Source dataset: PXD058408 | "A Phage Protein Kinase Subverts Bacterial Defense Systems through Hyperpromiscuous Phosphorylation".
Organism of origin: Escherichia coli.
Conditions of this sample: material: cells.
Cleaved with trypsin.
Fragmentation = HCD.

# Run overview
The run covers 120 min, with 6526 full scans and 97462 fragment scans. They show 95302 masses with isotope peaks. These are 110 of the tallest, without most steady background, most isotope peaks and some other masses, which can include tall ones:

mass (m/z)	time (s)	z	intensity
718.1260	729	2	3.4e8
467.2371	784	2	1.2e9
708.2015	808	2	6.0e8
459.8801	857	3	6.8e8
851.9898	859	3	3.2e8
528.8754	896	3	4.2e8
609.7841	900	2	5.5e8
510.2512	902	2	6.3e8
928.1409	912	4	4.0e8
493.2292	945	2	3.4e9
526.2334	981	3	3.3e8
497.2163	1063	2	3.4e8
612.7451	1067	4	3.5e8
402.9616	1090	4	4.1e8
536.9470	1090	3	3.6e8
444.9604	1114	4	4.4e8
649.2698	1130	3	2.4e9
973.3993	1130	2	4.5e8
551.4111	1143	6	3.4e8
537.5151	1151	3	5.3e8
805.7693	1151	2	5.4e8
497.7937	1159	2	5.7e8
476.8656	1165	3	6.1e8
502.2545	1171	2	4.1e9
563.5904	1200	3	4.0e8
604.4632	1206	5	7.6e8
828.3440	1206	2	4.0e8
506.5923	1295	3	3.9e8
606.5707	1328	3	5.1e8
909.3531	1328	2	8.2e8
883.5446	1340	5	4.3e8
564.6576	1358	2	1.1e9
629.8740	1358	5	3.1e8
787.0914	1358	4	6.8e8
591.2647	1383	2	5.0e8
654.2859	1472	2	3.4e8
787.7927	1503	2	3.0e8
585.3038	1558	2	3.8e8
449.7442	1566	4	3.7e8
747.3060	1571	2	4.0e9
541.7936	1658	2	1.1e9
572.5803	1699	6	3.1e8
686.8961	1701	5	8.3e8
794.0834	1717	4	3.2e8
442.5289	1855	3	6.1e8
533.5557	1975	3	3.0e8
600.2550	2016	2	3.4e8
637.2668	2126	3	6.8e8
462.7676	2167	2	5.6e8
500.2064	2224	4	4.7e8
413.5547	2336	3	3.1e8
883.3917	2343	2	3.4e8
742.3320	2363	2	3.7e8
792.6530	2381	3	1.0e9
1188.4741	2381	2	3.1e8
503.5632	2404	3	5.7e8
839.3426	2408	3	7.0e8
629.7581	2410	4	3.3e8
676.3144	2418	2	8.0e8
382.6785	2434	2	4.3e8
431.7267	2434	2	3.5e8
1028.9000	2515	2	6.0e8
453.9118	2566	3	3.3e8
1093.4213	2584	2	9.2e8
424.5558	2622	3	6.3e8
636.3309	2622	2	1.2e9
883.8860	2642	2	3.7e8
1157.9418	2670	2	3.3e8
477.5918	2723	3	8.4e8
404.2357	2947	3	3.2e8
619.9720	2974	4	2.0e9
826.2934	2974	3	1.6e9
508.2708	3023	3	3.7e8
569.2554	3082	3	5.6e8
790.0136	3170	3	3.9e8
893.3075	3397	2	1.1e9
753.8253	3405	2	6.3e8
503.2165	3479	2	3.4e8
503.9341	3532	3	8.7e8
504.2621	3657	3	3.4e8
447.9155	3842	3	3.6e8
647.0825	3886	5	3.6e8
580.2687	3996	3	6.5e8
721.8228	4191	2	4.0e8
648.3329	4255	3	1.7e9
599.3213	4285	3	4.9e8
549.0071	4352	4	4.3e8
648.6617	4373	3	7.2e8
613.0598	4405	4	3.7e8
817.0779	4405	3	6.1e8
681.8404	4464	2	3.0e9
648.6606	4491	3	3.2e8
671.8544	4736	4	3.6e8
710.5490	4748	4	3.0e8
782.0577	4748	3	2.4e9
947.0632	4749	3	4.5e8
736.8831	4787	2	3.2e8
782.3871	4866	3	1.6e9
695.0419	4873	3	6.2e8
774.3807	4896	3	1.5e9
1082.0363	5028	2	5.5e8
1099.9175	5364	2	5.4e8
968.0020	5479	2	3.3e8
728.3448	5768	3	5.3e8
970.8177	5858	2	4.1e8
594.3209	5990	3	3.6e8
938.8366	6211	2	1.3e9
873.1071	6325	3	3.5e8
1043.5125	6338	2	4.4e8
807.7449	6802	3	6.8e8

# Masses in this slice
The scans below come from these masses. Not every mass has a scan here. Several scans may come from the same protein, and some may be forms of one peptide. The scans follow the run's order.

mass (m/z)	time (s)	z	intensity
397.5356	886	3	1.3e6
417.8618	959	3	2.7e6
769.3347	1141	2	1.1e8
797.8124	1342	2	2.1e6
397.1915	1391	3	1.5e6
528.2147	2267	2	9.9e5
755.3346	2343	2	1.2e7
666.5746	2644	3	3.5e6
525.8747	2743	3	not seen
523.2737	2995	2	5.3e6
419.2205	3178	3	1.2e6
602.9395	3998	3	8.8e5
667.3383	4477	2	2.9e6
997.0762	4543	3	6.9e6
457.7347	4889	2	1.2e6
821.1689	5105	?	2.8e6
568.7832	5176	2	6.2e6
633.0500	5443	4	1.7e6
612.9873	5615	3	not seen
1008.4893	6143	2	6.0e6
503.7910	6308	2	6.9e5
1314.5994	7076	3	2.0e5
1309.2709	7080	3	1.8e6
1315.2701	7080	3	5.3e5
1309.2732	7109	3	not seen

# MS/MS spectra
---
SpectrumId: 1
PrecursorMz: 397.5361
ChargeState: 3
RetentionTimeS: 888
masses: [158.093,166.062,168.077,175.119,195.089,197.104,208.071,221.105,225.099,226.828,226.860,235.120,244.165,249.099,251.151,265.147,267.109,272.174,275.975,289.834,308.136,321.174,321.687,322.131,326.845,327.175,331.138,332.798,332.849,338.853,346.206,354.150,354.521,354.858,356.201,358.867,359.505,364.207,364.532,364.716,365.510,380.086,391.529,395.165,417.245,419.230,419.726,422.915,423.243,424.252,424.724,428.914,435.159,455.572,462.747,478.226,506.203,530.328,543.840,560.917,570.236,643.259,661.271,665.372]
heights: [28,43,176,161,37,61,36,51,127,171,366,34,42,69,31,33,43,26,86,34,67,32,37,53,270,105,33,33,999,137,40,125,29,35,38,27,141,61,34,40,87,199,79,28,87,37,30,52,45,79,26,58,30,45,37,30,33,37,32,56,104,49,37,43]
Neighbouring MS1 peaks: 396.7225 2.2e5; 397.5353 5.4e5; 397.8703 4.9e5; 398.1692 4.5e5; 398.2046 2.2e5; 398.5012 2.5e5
Peptide call: EHGEAHIAAGAK
Chance of being right: 0.90
From: D-erythrose-4-phosphate dehydrogenase (epd, P0A9B8)
Annotation:
b2-18 249.099
b2 267.109
b6-18^2 322.131
b6^2 331.138
y4 346.206
y11^3 354.521
y11^3 iso1 354.858
parent-18^3 391.529
y5 417.245
b4-18 435.159
y10^2 462.747
b10-18^2 478.226
b5-18 506.203
y6 530.328
b6-18 643.259
b6 661.271

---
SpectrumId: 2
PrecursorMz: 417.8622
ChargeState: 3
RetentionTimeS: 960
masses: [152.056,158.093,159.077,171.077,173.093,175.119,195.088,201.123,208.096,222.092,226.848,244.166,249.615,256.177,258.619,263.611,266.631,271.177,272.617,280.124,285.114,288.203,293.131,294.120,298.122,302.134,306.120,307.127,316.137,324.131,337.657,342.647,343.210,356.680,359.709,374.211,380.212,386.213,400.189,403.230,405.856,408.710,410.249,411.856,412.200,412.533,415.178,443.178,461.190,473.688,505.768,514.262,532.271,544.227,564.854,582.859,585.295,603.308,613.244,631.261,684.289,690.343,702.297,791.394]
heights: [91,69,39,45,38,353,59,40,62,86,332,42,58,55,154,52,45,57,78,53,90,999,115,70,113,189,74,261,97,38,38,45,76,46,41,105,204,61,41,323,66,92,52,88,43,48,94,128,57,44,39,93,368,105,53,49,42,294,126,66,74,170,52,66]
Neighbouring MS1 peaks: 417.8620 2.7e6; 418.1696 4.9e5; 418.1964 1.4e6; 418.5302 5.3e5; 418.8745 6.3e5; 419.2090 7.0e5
Peptide call: EGHHTSAEDLR
Chance of being right: 0.99
From: 2-dehydropantoate 2-reductase (panE, Q8XE72)
Annotation:
y1-17 158.093
a2 159.077
y1 175.119
int GH 195.088
b4-18^2 222.092
y2-17 271.177
b5-18^2 272.617
y2 288.203
b3-18 306.120
b6-18^2 316.137
b3 324.131
y3 403.230
parent-18^3 411.856
b4-18 443.178
b4 461.190
b9-18^2 473.688
y4-18 514.262
y4 532.271
b5-18 544.227
y5-18 585.295
y5 603.308
b6-18 631.261
y6 690.343
b7-18 702.297
y7 791.394

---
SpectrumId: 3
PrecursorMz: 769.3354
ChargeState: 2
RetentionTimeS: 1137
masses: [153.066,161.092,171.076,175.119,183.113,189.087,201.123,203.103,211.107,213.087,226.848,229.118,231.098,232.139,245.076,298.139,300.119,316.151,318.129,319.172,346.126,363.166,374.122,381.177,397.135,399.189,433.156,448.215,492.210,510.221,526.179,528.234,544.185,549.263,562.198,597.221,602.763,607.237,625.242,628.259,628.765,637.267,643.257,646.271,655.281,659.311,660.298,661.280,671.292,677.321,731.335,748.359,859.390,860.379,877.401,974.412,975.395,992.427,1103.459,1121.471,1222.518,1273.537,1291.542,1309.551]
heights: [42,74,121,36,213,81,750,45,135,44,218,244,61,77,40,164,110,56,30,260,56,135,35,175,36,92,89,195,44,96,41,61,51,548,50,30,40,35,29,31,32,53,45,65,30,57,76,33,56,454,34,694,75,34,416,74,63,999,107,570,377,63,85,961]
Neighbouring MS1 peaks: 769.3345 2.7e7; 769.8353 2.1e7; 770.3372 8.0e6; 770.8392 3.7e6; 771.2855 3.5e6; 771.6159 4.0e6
Peptide call: EVSTEDEAQTESGR
Chance of being right: 0.99
Annotation:
int ST-28 161.092
int ST-18 171.076
y1 175.119
int ST 189.087
a2 201.123
int TE-28 203.103
b2-18 211.107
int TE-18 213.087
b2 229.118
int TE 231.098
y2 232.139
int ED 245.076
b3-18 298.139
int STE-18 300.119
b3 316.151
int STE 318.129
y3 319.172
int TED 346.126
int EDE 374.122
b4-18 399.189
int STED 433.156
y4 448.215
b5-18 528.234
y5 549.263
y11-18^2 602.763
b6-18 643.257
y12-18^2 646.271
y12^2 655.281
y6-18 659.311
y6-17 660.298
y6 677.321
y7-17 731.335
y7 748.359
y8-18 859.390
y8-17 860.379
y8 877.401
y9-18 974.412
y9-17 975.395
y9 992.427
y10-18 1103.459
y10 1121.471
y11 1222.518
y12-18 1291.542
y12 1309.551

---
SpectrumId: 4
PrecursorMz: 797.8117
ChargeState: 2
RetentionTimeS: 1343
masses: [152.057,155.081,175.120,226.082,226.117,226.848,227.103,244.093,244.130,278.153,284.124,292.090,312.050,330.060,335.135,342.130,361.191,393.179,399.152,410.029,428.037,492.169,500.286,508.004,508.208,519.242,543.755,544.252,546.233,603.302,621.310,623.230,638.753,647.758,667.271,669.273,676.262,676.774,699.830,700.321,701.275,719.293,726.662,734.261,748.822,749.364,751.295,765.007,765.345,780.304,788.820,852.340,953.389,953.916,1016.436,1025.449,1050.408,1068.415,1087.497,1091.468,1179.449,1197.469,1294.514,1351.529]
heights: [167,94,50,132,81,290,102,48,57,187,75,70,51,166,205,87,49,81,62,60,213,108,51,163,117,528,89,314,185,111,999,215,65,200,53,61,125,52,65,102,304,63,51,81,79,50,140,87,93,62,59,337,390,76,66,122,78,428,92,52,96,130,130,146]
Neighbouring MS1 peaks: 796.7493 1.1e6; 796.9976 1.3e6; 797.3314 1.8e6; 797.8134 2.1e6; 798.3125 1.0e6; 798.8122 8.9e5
Peptide call: ENGPEDTTQDDDMK
Chance of being right: 0.99
From: RNA polymerase sigma factor RpoS (rpoS, P13445)
Annotation:
b2-18 226.082
b2 244.093
y2 278.153
int GPE 284.124
int PED 342.130
y3 393.179
int GPED 399.152
y4 508.208
y5 623.230
y11-18^2 638.753
y11^2 647.758
y12-18^2 667.271
y12^2 676.262
y6-17 734.261
y6 751.295
y7 852.340
y8 953.389
y9-18 1050.408
y9 1068.415
y10-18 1179.449
y10 1197.469
y11 1294.514
y12 1351.529

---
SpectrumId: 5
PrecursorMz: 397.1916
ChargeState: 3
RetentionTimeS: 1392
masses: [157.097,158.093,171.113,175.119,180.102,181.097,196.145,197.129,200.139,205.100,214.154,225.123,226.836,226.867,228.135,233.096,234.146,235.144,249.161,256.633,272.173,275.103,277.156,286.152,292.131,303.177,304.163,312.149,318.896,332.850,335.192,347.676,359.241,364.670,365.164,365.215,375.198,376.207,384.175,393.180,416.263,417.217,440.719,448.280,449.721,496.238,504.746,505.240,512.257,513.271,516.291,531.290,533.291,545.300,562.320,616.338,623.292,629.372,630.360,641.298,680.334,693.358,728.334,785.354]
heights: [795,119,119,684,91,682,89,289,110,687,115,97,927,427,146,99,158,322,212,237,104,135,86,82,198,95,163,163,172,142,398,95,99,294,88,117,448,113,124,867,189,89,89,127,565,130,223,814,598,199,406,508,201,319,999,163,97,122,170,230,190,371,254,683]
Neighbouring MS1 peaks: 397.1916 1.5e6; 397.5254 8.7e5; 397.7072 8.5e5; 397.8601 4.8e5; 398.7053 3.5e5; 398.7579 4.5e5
Peptide call: YQLGSEHAER
Chance of being right: 0.99
From: Ribosomal RNA large subunit methyltransferase J (rlmJ, P37634)
Annotation:
y1-17 158.093
y1 175.119
y4^2 256.633
b2-17 275.103
y2-18 286.152
b2 292.131
y2 304.163
y5-18^2 312.149
y6^2 364.670
y3 375.198
y7-18^2 384.175
y7^2 393.180
y8-18^2 440.719
y8^2 449.721
y9-18^2 504.746
y9-17^2 505.240
y4 512.257
y5-18 623.292
y5 641.298
y6 728.334
y7 785.354
Probable second peptide in the scan: TMNITSK, charge 2, m/z 397.71; its peaks: b2 233.096, y2 234.146, y3 335.192, y4 448.280, y5 562.320, y6 693.358

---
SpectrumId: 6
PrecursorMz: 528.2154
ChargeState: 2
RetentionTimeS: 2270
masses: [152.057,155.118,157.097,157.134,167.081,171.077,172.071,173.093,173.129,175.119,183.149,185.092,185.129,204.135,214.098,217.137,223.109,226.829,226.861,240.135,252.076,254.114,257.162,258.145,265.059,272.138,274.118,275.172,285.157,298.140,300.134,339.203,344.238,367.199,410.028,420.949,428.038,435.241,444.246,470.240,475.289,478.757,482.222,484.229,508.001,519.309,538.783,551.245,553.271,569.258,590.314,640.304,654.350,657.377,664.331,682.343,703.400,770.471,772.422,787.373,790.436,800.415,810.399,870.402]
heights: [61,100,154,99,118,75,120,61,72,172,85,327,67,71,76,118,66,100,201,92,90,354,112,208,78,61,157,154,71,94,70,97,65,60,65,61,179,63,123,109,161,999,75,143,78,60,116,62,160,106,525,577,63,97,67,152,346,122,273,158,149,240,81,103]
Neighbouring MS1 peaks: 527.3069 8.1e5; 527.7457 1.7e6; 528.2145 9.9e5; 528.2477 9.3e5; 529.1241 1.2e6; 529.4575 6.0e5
Peptide call: S[+79.9663]TFSTNYR
Chance of being right: 0.55
Other candidates: ST[+79.9663]FSTNYR 0.30
The peaks do not settle the modification site.
Annotation (top candidate):
b2-98 171.077
y1 175.119
y4 553.271
y5 640.304
y6 787.373
y7-18 870.402

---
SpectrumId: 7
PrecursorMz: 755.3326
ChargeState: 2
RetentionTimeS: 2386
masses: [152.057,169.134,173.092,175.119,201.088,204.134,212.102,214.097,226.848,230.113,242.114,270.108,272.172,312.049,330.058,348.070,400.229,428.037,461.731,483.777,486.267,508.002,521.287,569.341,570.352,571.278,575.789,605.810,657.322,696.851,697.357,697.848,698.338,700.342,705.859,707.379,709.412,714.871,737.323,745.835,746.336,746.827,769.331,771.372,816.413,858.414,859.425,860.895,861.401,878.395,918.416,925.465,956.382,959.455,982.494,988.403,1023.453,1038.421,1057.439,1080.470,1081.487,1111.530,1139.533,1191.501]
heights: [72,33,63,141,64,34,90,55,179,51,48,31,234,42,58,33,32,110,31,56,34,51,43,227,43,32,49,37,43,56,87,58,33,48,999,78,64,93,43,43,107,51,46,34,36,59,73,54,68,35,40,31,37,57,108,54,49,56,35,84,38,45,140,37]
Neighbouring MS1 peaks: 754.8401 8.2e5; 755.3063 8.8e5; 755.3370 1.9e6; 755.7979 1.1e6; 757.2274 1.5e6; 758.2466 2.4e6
Peptide call: ATDALC[+57.0215]NYDGPQGK
Chance of being right: 0.90
From: Valine--pyruvate aminotransferase (avtA, P09053)
Annotation:
b2 173.092
y2 204.134
b3-18 270.108
y5 486.267
parent-18^2 746.336
parent-17^2 746.827
y8 878.395
y9 1038.421

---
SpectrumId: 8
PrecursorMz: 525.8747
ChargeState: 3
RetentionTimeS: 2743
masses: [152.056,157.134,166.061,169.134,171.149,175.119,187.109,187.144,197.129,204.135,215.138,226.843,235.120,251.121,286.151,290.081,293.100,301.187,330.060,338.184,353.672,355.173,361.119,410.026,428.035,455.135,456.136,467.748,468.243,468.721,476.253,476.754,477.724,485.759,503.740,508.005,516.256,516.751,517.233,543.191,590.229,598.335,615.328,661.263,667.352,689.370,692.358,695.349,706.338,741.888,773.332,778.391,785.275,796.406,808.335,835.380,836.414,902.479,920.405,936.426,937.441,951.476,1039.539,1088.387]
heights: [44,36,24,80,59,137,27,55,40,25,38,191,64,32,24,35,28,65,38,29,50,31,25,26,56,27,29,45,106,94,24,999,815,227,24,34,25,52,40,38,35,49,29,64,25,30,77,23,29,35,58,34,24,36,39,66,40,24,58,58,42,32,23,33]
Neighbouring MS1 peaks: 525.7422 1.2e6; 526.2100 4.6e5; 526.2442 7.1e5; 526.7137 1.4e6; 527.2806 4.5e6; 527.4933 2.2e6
Peptide call: no peptide assigned

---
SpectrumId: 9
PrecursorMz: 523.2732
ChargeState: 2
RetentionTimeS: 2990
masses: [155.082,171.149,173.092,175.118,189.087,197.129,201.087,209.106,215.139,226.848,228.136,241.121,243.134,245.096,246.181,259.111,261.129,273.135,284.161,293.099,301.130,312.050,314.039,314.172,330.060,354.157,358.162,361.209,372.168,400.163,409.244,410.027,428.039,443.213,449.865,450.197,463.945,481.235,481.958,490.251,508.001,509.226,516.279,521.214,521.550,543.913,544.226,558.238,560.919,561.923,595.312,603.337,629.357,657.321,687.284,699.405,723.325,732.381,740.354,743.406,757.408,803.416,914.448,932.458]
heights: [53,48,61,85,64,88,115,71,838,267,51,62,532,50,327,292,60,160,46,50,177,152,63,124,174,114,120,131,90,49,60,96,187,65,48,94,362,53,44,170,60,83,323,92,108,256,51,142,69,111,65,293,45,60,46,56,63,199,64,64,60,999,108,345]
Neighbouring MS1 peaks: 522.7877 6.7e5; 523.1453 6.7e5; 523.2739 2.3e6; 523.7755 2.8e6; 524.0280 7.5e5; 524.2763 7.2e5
Peptide call: LEAELEDVK
Chance of being right: 0.99
Annotation:
int EA-28 173.092
int EA 201.087
a2 215.139
b2 243.134
y2 246.181
b3 314.172
int LED 358.162
y3 361.209
b4 443.213
y4 490.251
y5 603.337
y6 732.381
y7 803.416
y8-18 914.448
y8 932.458

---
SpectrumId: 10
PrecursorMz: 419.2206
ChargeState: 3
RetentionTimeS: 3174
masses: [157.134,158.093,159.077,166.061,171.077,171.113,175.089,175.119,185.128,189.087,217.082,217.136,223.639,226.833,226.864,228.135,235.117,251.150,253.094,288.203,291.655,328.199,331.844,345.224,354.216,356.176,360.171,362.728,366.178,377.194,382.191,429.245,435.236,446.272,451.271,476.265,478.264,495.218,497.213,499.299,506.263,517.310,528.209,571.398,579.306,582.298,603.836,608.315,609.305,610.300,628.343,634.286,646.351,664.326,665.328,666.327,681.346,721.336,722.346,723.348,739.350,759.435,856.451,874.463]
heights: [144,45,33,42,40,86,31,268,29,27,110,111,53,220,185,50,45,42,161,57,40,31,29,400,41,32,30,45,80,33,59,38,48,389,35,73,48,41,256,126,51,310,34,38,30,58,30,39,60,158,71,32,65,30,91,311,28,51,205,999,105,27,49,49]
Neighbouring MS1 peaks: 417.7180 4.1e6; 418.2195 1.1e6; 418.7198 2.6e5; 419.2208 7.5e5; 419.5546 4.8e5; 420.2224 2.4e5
Peptide call: MIHDLEATGIR
Chance of being right: 0.99
From: Ribosomal RNA large subunit methyltransferase J (rlmJ, P37634)
Annotation:
y1-17 158.093
int TG 159.077
int GI 171.113
y1 175.119
a2 217.136
y4^2 223.639
int IH 251.150
int HD 253.094
y2 288.203
y3-17 328.199
y3 345.224
int IHD 366.178
b3 382.191
y4-17 429.245
y4 446.272
int HDLE 495.218
b4 497.213
y5-18 499.299
y9^2 506.263
y5 517.310
b5 610.300
y6-18 628.343
y6 646.351
b6-18 721.336
b6 739.350
y7 759.435
y8-18 856.451
y8 874.463

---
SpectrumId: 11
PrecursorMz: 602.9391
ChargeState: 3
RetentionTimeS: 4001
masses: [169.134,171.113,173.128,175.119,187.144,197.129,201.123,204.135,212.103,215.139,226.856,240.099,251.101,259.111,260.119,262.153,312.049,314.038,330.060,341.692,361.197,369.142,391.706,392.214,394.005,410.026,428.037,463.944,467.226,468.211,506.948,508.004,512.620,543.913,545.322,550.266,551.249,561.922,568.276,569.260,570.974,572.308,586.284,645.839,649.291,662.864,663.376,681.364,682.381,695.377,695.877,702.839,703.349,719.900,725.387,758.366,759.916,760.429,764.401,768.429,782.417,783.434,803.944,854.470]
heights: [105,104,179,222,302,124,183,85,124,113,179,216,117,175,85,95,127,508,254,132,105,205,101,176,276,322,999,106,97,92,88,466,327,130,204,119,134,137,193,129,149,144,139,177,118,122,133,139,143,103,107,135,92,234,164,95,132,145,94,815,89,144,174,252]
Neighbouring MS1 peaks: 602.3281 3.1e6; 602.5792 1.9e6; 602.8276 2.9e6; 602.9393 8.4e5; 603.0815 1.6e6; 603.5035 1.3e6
Peptide call: GGC[+57.0215]QGGDKC[+47.9847]LTHALWR
Chance of being right: 0.35
From: HTH-type transcriptional regulator IscR (iscR, P0AGL0), if the peptide is right
Annotation:
y1 175.119
y5^2 341.692
y2 361.197
y6^2 392.214
y4 545.322
y5 682.381
y12^2 702.839
y13-17^2 758.366
y6 783.434

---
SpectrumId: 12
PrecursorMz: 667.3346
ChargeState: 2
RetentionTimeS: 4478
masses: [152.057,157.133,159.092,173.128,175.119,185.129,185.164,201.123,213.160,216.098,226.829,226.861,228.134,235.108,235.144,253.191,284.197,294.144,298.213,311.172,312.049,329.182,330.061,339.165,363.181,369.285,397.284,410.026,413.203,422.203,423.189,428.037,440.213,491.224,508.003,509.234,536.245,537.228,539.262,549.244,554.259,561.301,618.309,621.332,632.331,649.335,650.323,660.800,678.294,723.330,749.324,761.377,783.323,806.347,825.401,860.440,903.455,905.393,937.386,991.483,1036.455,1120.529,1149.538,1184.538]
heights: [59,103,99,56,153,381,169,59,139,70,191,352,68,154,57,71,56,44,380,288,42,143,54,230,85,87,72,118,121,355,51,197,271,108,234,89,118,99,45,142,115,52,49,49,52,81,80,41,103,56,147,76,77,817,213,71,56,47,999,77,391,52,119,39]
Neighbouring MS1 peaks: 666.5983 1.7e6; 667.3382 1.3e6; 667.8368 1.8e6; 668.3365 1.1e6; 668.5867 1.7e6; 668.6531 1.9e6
Peptide call: LALVMGAEGEGMR
Chance of being right: 0.99
From: 23S rRNA (guanosine-2'-O-)-methyltransferase RlmB (rlmB, P63179)
Annotation:
a2 157.133
y1 175.119
b2 185.129
int ALV 284.197
b3 298.213
y3 363.181
a4 369.285
b4 397.284
y5 549.244
y6 678.294
y7 749.324
y8 806.347
y9 937.386
y10 1036.455
y11 1149.538
Probable second peptide in the scan: VLEMVEAGSELR, charge 2, m/z 666.85; its peaks: b2 213.160, y5 561.301, y7 761.377, y9 991.483, y10 1120.529

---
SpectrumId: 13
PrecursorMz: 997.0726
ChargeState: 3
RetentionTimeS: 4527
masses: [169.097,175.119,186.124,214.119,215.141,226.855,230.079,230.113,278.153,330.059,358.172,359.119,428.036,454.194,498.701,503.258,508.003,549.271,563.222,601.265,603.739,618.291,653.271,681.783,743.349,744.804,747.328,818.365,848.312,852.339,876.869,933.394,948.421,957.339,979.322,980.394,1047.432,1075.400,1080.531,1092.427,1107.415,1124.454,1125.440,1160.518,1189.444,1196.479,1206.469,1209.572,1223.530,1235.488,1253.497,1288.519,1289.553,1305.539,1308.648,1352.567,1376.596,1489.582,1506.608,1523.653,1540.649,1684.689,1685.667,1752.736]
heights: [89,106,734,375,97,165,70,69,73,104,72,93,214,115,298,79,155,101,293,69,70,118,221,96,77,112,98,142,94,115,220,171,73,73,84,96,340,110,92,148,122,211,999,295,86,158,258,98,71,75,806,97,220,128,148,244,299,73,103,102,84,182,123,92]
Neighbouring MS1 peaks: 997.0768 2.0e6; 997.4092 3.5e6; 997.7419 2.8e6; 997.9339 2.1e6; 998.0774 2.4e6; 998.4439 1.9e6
Peptide call: NVGSFDNNDENVGSGMVGAPAC[+305.0682]GDVMK
Chance of being right: 0.90
From: Iron-sulfur cluster assembly scaffold protein IscU (iscU, P0ACD6)
Annotation:
int AP 169.097
a2 186.124
b2 214.119
int DN 230.079
y2 278.153
b4 358.172
int NDE 359.119
y5 549.271
y8^2 563.222
y6 957.339
b10-17 1075.400
b10 1092.427
y8-18 1107.415
y8 1125.440
b11-17 1189.444
y9 1196.479
b11 1206.469
y10-18 1235.488
y10 1253.497
b12-17 1288.519
b12 1305.539
y11 1352.567
b15-17 1489.582
b15 1506.608
y15 1684.689

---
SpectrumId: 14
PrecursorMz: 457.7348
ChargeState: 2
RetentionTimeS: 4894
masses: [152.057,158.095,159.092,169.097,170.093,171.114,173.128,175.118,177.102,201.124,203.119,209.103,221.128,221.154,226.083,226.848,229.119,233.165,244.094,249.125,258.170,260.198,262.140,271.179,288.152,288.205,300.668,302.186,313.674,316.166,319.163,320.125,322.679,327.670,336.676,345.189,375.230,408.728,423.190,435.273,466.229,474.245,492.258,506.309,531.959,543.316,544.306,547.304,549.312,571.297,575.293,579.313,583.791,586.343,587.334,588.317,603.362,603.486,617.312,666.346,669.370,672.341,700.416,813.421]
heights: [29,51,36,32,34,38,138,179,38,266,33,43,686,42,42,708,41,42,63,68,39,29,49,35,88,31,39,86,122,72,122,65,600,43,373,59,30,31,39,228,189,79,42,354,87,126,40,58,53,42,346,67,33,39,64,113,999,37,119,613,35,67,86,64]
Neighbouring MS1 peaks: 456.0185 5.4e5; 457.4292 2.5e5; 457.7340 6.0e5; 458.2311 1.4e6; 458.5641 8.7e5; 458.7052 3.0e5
Peptide call: TFSLFGDK
Chance of being right: 0.99
From: Valine--pyruvate aminotransferase (avtA, P09053)
Annotation:
a2 221.128
b2 249.125
y2 262.140
y3 319.163
int FGD 320.125
y4 466.229
y5 579.313
y6 666.346
y7 813.421

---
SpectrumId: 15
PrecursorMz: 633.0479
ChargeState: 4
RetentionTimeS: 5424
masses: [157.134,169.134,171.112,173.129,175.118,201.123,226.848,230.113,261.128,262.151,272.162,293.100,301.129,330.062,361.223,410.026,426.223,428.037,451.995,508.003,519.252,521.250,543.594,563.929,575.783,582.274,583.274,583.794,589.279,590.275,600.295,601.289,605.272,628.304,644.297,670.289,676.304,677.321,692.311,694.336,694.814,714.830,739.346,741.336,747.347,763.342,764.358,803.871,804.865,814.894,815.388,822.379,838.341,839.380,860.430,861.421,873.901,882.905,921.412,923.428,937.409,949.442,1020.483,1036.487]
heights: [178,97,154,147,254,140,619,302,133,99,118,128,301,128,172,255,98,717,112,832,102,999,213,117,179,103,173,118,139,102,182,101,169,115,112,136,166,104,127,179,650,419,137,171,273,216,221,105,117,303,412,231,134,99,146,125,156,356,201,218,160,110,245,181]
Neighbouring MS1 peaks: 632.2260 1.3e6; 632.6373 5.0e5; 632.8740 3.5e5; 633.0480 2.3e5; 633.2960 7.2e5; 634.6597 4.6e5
Peptide call: YHVDFEHLHIGEETGMIC[+57.0215]VSR
Chance of being right: 0.90
From: Valine--pyruvate aminotransferase (avtA, P09053)
Annotation:
y1 175.118
y4^2 261.128
y2 262.151
b2 301.129
y3 361.223
y4 521.250
y10-18^2 582.274
b12^2 739.346
b13^2 803.871
y15-17^2 861.421
b15-18^2 873.901
b15^2 882.905
y8 923.428

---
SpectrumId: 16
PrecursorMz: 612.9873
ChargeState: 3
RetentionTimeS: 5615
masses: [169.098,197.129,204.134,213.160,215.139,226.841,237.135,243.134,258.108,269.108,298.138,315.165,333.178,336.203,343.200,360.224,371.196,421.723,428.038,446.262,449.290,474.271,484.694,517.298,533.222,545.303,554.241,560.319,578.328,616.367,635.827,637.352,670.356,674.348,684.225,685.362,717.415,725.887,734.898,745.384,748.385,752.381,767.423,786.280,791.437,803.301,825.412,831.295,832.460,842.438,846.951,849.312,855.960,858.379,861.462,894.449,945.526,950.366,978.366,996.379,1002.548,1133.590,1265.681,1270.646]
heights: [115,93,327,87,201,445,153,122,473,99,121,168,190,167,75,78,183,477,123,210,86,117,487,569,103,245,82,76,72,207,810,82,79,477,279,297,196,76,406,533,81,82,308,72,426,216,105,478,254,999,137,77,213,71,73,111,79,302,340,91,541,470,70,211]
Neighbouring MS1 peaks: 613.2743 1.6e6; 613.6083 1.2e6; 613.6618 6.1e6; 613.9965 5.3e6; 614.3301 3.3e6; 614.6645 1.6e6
Peptide call: LEQQMNNVLPWLHSK
Chance of being right: 0.90
From: Ribosomal RNA large subunit methyltransferase J (rlmJ, P37634)
Annotation:
a2 215.139
b2 243.134
a3 343.200
b3 371.196
y6 767.423
b7 858.379
Probable second peptide in the scan: GAEIVVHMGIDTVALEGK, charge 3, m/z 613.66; its peaks: y2 204.134, b3 258.108, y3 333.178, y4 446.262, y5 517.298, y6 616.367, y7 717.415, b9 894.449, y9 945.526, y10 1002.548, y11 1133.590, y12 1270.646

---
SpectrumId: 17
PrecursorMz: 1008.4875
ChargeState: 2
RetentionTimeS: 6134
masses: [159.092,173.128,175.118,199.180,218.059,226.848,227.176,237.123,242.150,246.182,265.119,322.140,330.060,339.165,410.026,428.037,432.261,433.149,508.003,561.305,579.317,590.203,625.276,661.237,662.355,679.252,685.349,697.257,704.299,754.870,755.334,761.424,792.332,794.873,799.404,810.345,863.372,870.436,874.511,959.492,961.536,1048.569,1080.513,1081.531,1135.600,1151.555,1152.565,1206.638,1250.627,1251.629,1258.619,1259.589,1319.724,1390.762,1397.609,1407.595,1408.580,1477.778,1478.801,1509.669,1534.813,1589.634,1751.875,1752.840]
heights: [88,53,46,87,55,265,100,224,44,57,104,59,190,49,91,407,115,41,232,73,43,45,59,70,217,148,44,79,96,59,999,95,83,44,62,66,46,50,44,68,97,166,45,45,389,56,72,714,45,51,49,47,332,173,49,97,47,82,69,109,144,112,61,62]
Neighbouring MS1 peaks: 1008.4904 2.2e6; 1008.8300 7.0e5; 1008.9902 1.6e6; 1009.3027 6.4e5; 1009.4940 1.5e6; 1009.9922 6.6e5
Peptide call: TYGC[+57.0215]GSAIASSSLVTEWVK
Chance of being right: 0.99
From: Iron-sulfur cluster assembly scaffold protein IscU (iscU, P0ACD6)
Annotation:
Imm-W 159.092
int GC[+57.0215] 218.059
a2 237.123
y2 246.182
b2 265.119
b3 322.140
y3 432.261
y4 561.305
y5 662.355
b7-18 679.252
b7 697.257
y6 761.424
b8-18 792.332
b8 810.345
b9-18 863.372
y7 874.511
y8 961.536
y9 1048.569
y10 1135.600
y11 1206.638
y12 1319.724
y13 1390.762
y14 1477.778
y15 1534.813
y17 1751.875

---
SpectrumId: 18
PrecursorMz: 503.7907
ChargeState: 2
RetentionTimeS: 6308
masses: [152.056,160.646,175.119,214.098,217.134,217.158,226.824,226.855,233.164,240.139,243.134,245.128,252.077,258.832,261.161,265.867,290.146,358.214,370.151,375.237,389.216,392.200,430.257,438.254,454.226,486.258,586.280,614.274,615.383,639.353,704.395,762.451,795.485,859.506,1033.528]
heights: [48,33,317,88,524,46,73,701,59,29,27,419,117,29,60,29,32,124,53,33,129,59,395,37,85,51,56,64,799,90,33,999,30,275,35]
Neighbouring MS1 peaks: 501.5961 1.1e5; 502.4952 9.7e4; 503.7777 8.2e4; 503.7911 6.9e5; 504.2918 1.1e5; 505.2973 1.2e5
Peptide call: FPFLLVDR
Chance of being right: 0.99
From: 3-hydroxyacyl-[acyl-carrier-protein] dehydratase FabZ (fabZ, P0A6Q8)
Annotation:
y1 175.119
a2 217.134
int FL-28 233.164
b2 245.128
int FL 261.161
y2 290.146
int PFL 358.214
y3 389.216
b3 392.200
y7^2 430.257
y5 615.383
y6 762.451
y7 859.506

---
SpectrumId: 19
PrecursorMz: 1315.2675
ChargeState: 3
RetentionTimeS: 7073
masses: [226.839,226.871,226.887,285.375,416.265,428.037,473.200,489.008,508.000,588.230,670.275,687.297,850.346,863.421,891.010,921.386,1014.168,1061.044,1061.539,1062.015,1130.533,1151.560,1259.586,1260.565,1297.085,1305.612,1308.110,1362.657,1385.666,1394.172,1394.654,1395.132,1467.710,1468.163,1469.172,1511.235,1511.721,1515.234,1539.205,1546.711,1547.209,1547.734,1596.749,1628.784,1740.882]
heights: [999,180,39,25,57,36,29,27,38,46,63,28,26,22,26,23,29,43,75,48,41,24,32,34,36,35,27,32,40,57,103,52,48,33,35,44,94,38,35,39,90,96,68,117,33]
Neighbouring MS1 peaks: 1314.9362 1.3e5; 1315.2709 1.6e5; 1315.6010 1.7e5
Peptide call: AESNADVYASFGVN[+0.9840]SAVM[+15.9949]SGGSVEEHEQNMLALDVAAR selected as M+1
Chance of being right: 0.45
Other candidates: AESNADVYASFGVNSAVM[+15.9949]SGGSVEEHEQN[+0.9840]MLALDVAAR selected as M+1 0.25; AESNADVYASFGVNSAVM[+15.9949]SGGSVEEHEQNMLALDVAAR selected as M+2 0.10; AESNADVYASFGVNSAVM[+15.9949]SGGSVEEHEQ[+0.9840]NMLALDVAAR selected as M+1 0.05
Either deamidation, or the instrument picked a heavier isotope.
Annotation (top candidate):
y4 416.265
b5 473.200
b6 588.230
b7-17 670.275
b7 687.297
b8 850.346
y15^2 863.421
b9 921.386
y21^2 1130.533
y25-17^2 1308.110
y27-64^2 1362.657
y27-18^2 1385.666
y27^2 1394.654
y13 1467.710
y28^2 1468.163
y29^2 1511.721
y30^2 1547.209
y14 1596.749

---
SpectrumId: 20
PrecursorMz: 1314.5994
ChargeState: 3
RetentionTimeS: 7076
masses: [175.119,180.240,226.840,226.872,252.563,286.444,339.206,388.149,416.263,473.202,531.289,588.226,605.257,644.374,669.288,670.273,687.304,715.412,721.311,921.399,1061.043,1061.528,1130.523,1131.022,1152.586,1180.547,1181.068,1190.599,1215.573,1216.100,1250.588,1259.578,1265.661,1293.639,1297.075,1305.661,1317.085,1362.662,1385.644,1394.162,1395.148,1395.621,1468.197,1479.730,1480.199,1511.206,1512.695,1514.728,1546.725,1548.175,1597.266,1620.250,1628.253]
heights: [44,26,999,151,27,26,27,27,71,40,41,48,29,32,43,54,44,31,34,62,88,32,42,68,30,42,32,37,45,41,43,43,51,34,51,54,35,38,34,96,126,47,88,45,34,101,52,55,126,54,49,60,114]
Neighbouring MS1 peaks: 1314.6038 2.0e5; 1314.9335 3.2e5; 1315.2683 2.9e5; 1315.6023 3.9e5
Peptide call: AESNADVYASFGVNSAVMSGGSVEEHEQNM[+15.9949]LALDVAAR
Chance of being right: 0.60
Other candidates: AESNADVYASFGVNSAVM[+15.9949]SGGSVEEHEQNMLALDVAAR 0.25
The peaks do not settle the modification site.
Annotation (top candidate):
y1 175.119
int SNAD 388.149
y4 416.263
b5 473.202
y5 531.289
b6 588.226
y6 644.374
b7-18 669.288
b7-17 670.273
b7 687.304
y7 715.412
b9 921.399
y21^2 1130.523
y21^2 iso1 1131.022
y23^2 1215.573
y24-17^2 1250.588
y27-17^2 1385.644
y27^2 1394.162
y29^2 1511.206
y30-64^2 1514.728
y30^2 1546.725
y31^2 1628.253

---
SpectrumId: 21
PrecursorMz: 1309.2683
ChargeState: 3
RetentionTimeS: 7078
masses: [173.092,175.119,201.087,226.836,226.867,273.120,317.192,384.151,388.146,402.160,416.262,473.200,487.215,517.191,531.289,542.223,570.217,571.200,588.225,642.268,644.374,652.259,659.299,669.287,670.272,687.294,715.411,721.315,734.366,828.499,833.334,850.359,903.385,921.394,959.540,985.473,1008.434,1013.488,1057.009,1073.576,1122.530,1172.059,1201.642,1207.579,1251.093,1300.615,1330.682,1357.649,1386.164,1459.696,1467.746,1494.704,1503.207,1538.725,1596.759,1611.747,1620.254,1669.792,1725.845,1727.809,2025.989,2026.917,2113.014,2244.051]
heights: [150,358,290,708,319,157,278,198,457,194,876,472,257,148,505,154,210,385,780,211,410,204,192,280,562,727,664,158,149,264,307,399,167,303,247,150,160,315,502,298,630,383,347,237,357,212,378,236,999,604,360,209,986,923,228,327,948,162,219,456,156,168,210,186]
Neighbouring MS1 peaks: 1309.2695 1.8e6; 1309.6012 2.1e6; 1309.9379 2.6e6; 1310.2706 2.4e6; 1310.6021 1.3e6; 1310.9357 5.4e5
Peptide call: AESNADVYASFGVNSAVMSGGSVEEHEQNMLALDVAAR
Chance of being right: 0.99
Annotation:
a2 173.092
y1 175.119
b2 201.087
int SNA 273.120
y3 317.192
b4-18 384.151
int SNAD 388.146
b4 402.160
y4 416.262
b5 473.200
y5 531.289
b6-18 570.217
b6-17 571.200
b6 588.225
y6 644.374
a7 659.299
b7-18 669.287
b7-17 670.272
b7 687.294
y7 715.411
y13^2 734.366
y8 828.499
b8-17 833.334
b8 850.359
b9-18 903.385
b9 921.394
y9 959.540
b10 1008.434
y19^2 1013.488
y20^2 1057.009
y10 1073.576
y21^2 1122.530
y22^2 1172.059
y11 1201.642
y23^2 1207.579
y24^2 1251.093
y12 1330.682
y26^2 1357.649
y27^2 1386.164
y28^2 1459.696
y13 1467.746
y29-17^2 1494.704
y29^2 1503.207
y30^2 1538.725
y14 1596.759
y31-17^2 1611.747
y31^2 1620.254
y32^2 1669.792
y15 1725.845
y19 2025.989
y20 2113.014
y21 2244.051

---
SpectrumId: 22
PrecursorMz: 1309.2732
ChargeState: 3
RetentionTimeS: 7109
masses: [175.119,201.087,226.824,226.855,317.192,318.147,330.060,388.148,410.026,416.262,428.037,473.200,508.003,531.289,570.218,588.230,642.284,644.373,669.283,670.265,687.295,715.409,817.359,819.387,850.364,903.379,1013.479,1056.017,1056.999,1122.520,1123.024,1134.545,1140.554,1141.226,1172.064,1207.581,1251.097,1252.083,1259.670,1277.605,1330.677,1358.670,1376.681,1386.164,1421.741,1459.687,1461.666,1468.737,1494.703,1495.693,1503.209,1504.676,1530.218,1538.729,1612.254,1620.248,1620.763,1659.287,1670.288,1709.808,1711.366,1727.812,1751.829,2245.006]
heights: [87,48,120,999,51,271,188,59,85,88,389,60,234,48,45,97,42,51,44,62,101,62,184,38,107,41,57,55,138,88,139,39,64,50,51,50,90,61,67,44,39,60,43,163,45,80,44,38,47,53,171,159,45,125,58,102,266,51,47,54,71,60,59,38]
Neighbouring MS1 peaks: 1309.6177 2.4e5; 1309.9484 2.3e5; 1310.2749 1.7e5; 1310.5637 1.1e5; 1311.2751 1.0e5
Same precursor as scan 21. Recurring here: scan 21's y22^2, y23^2, y24^2, y27^2, y28^2, y29^2, y30^2 and y31^2.
Peptide call: AESNADVYASFGVNSAVMSGGSVEEHEQNMLALDVAAR
Chance of being right: 0.99
Annotation:
y1 175.119
b2 201.087
y3 317.192
int VMS 318.147
int SNAD 388.148
y4 416.262
b5 473.200
y5 531.289
b6-18 570.218
b6 588.230
y6 644.373
b7-18 669.283
b7-17 670.265
b7 687.295
y7 715.409
b8 850.364
b9-18 903.379
y19^2 1013.479
y20^2 1056.999
y21^2 1122.520
y21^2 iso1 1123.024
y22^2 1172.064
y23^2 1207.581
y24^2 1251.097
y12 1330.677
y27^2 1386.164
y28^2 1459.687
y29-17^2 1494.703
y29^2 1503.209
y30-17^2 1530.218
y30^2 1538.729
y31^2 1620.248
y31^2 iso1 1620.763

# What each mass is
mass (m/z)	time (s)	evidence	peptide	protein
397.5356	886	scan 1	EHGEAHIAAGAK	epd
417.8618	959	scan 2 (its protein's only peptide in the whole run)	EGHHTSAEDLR	panE (rests on one peptide)
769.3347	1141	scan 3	EVSTEDEAQTESGR	-
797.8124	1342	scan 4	ENGPEDTTQDDDMK	rpoS
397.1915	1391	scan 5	YQLGSEHAER	rlmJ
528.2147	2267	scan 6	S[+79.9663]TFSTNYR (site uncertain)	-
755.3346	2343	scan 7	ATDALC[+57.0215]NYDGPQGK	avtA
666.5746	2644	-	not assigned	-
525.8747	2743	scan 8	not assigned	-
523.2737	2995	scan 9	LEAELEDVK	-
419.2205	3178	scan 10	MIHDLEATGIR	rlmJ
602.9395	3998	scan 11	GGC[+57.0215]QGGDKC[+47.9847]LTHALWR (only a guess)	iscR, if the peptide is right
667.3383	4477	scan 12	LALVMGAEGEGMR	rlmB
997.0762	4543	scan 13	NVGSFDNNDENVGSGMVGAPAC[+305.0682]GDVMK	iscU
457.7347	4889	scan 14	TFSLFGDK	avtA
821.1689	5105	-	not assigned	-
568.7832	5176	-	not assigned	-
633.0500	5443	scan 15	YHVDFEHLHIGEETGMIC[+57.0215]VSR	avtA
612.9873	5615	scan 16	LEQQMNNVLPWLHSK	rlmJ
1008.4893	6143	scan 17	TYGC[+57.0215]GSAIASSSLVTEWVK	iscU
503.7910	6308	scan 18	FPFLLVDR	fabZ
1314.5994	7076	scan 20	AESNADVYASFGVNSAVMSGGSVEEHEQNM[+15.9949]LALDVAAR (site uncertain)	-
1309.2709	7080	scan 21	AESNADVYASFGVNSAVMSGGSVEEHEQNMLALDVAAR	-
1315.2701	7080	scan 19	AESNADVYASFGVN[+0.9840]SAVM[+15.9949]SGGSVEEHEQNMLALDVAAR selected as M+1 (uncertain)	-
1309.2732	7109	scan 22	AESNADVYASFGVNSAVMSGGSVEEHEQNMLALDVAAR	-

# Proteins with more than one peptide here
- Scans 5, 10 and 16: 3 peptides of Ribosomal RNA large subunit methyltransferase J (rlmJ, P37634). These scans cover residues 48-57, 207-217 and 249-263 of its 280 residues.
- Scans 7, 14 and 15: 3 peptides of Valine--pyruvate aminotransferase (avtA, P09053). These scans cover residues 2-9, 63-76 and 167-187 of its 417 residues.
- Scans 13 and 17: 2 peptides of Iron-sulfur cluster assembly scaffold protein IscU (iscU, P0ACD6). These scans cover residues 16-42 and 60-78 of its 128 residues.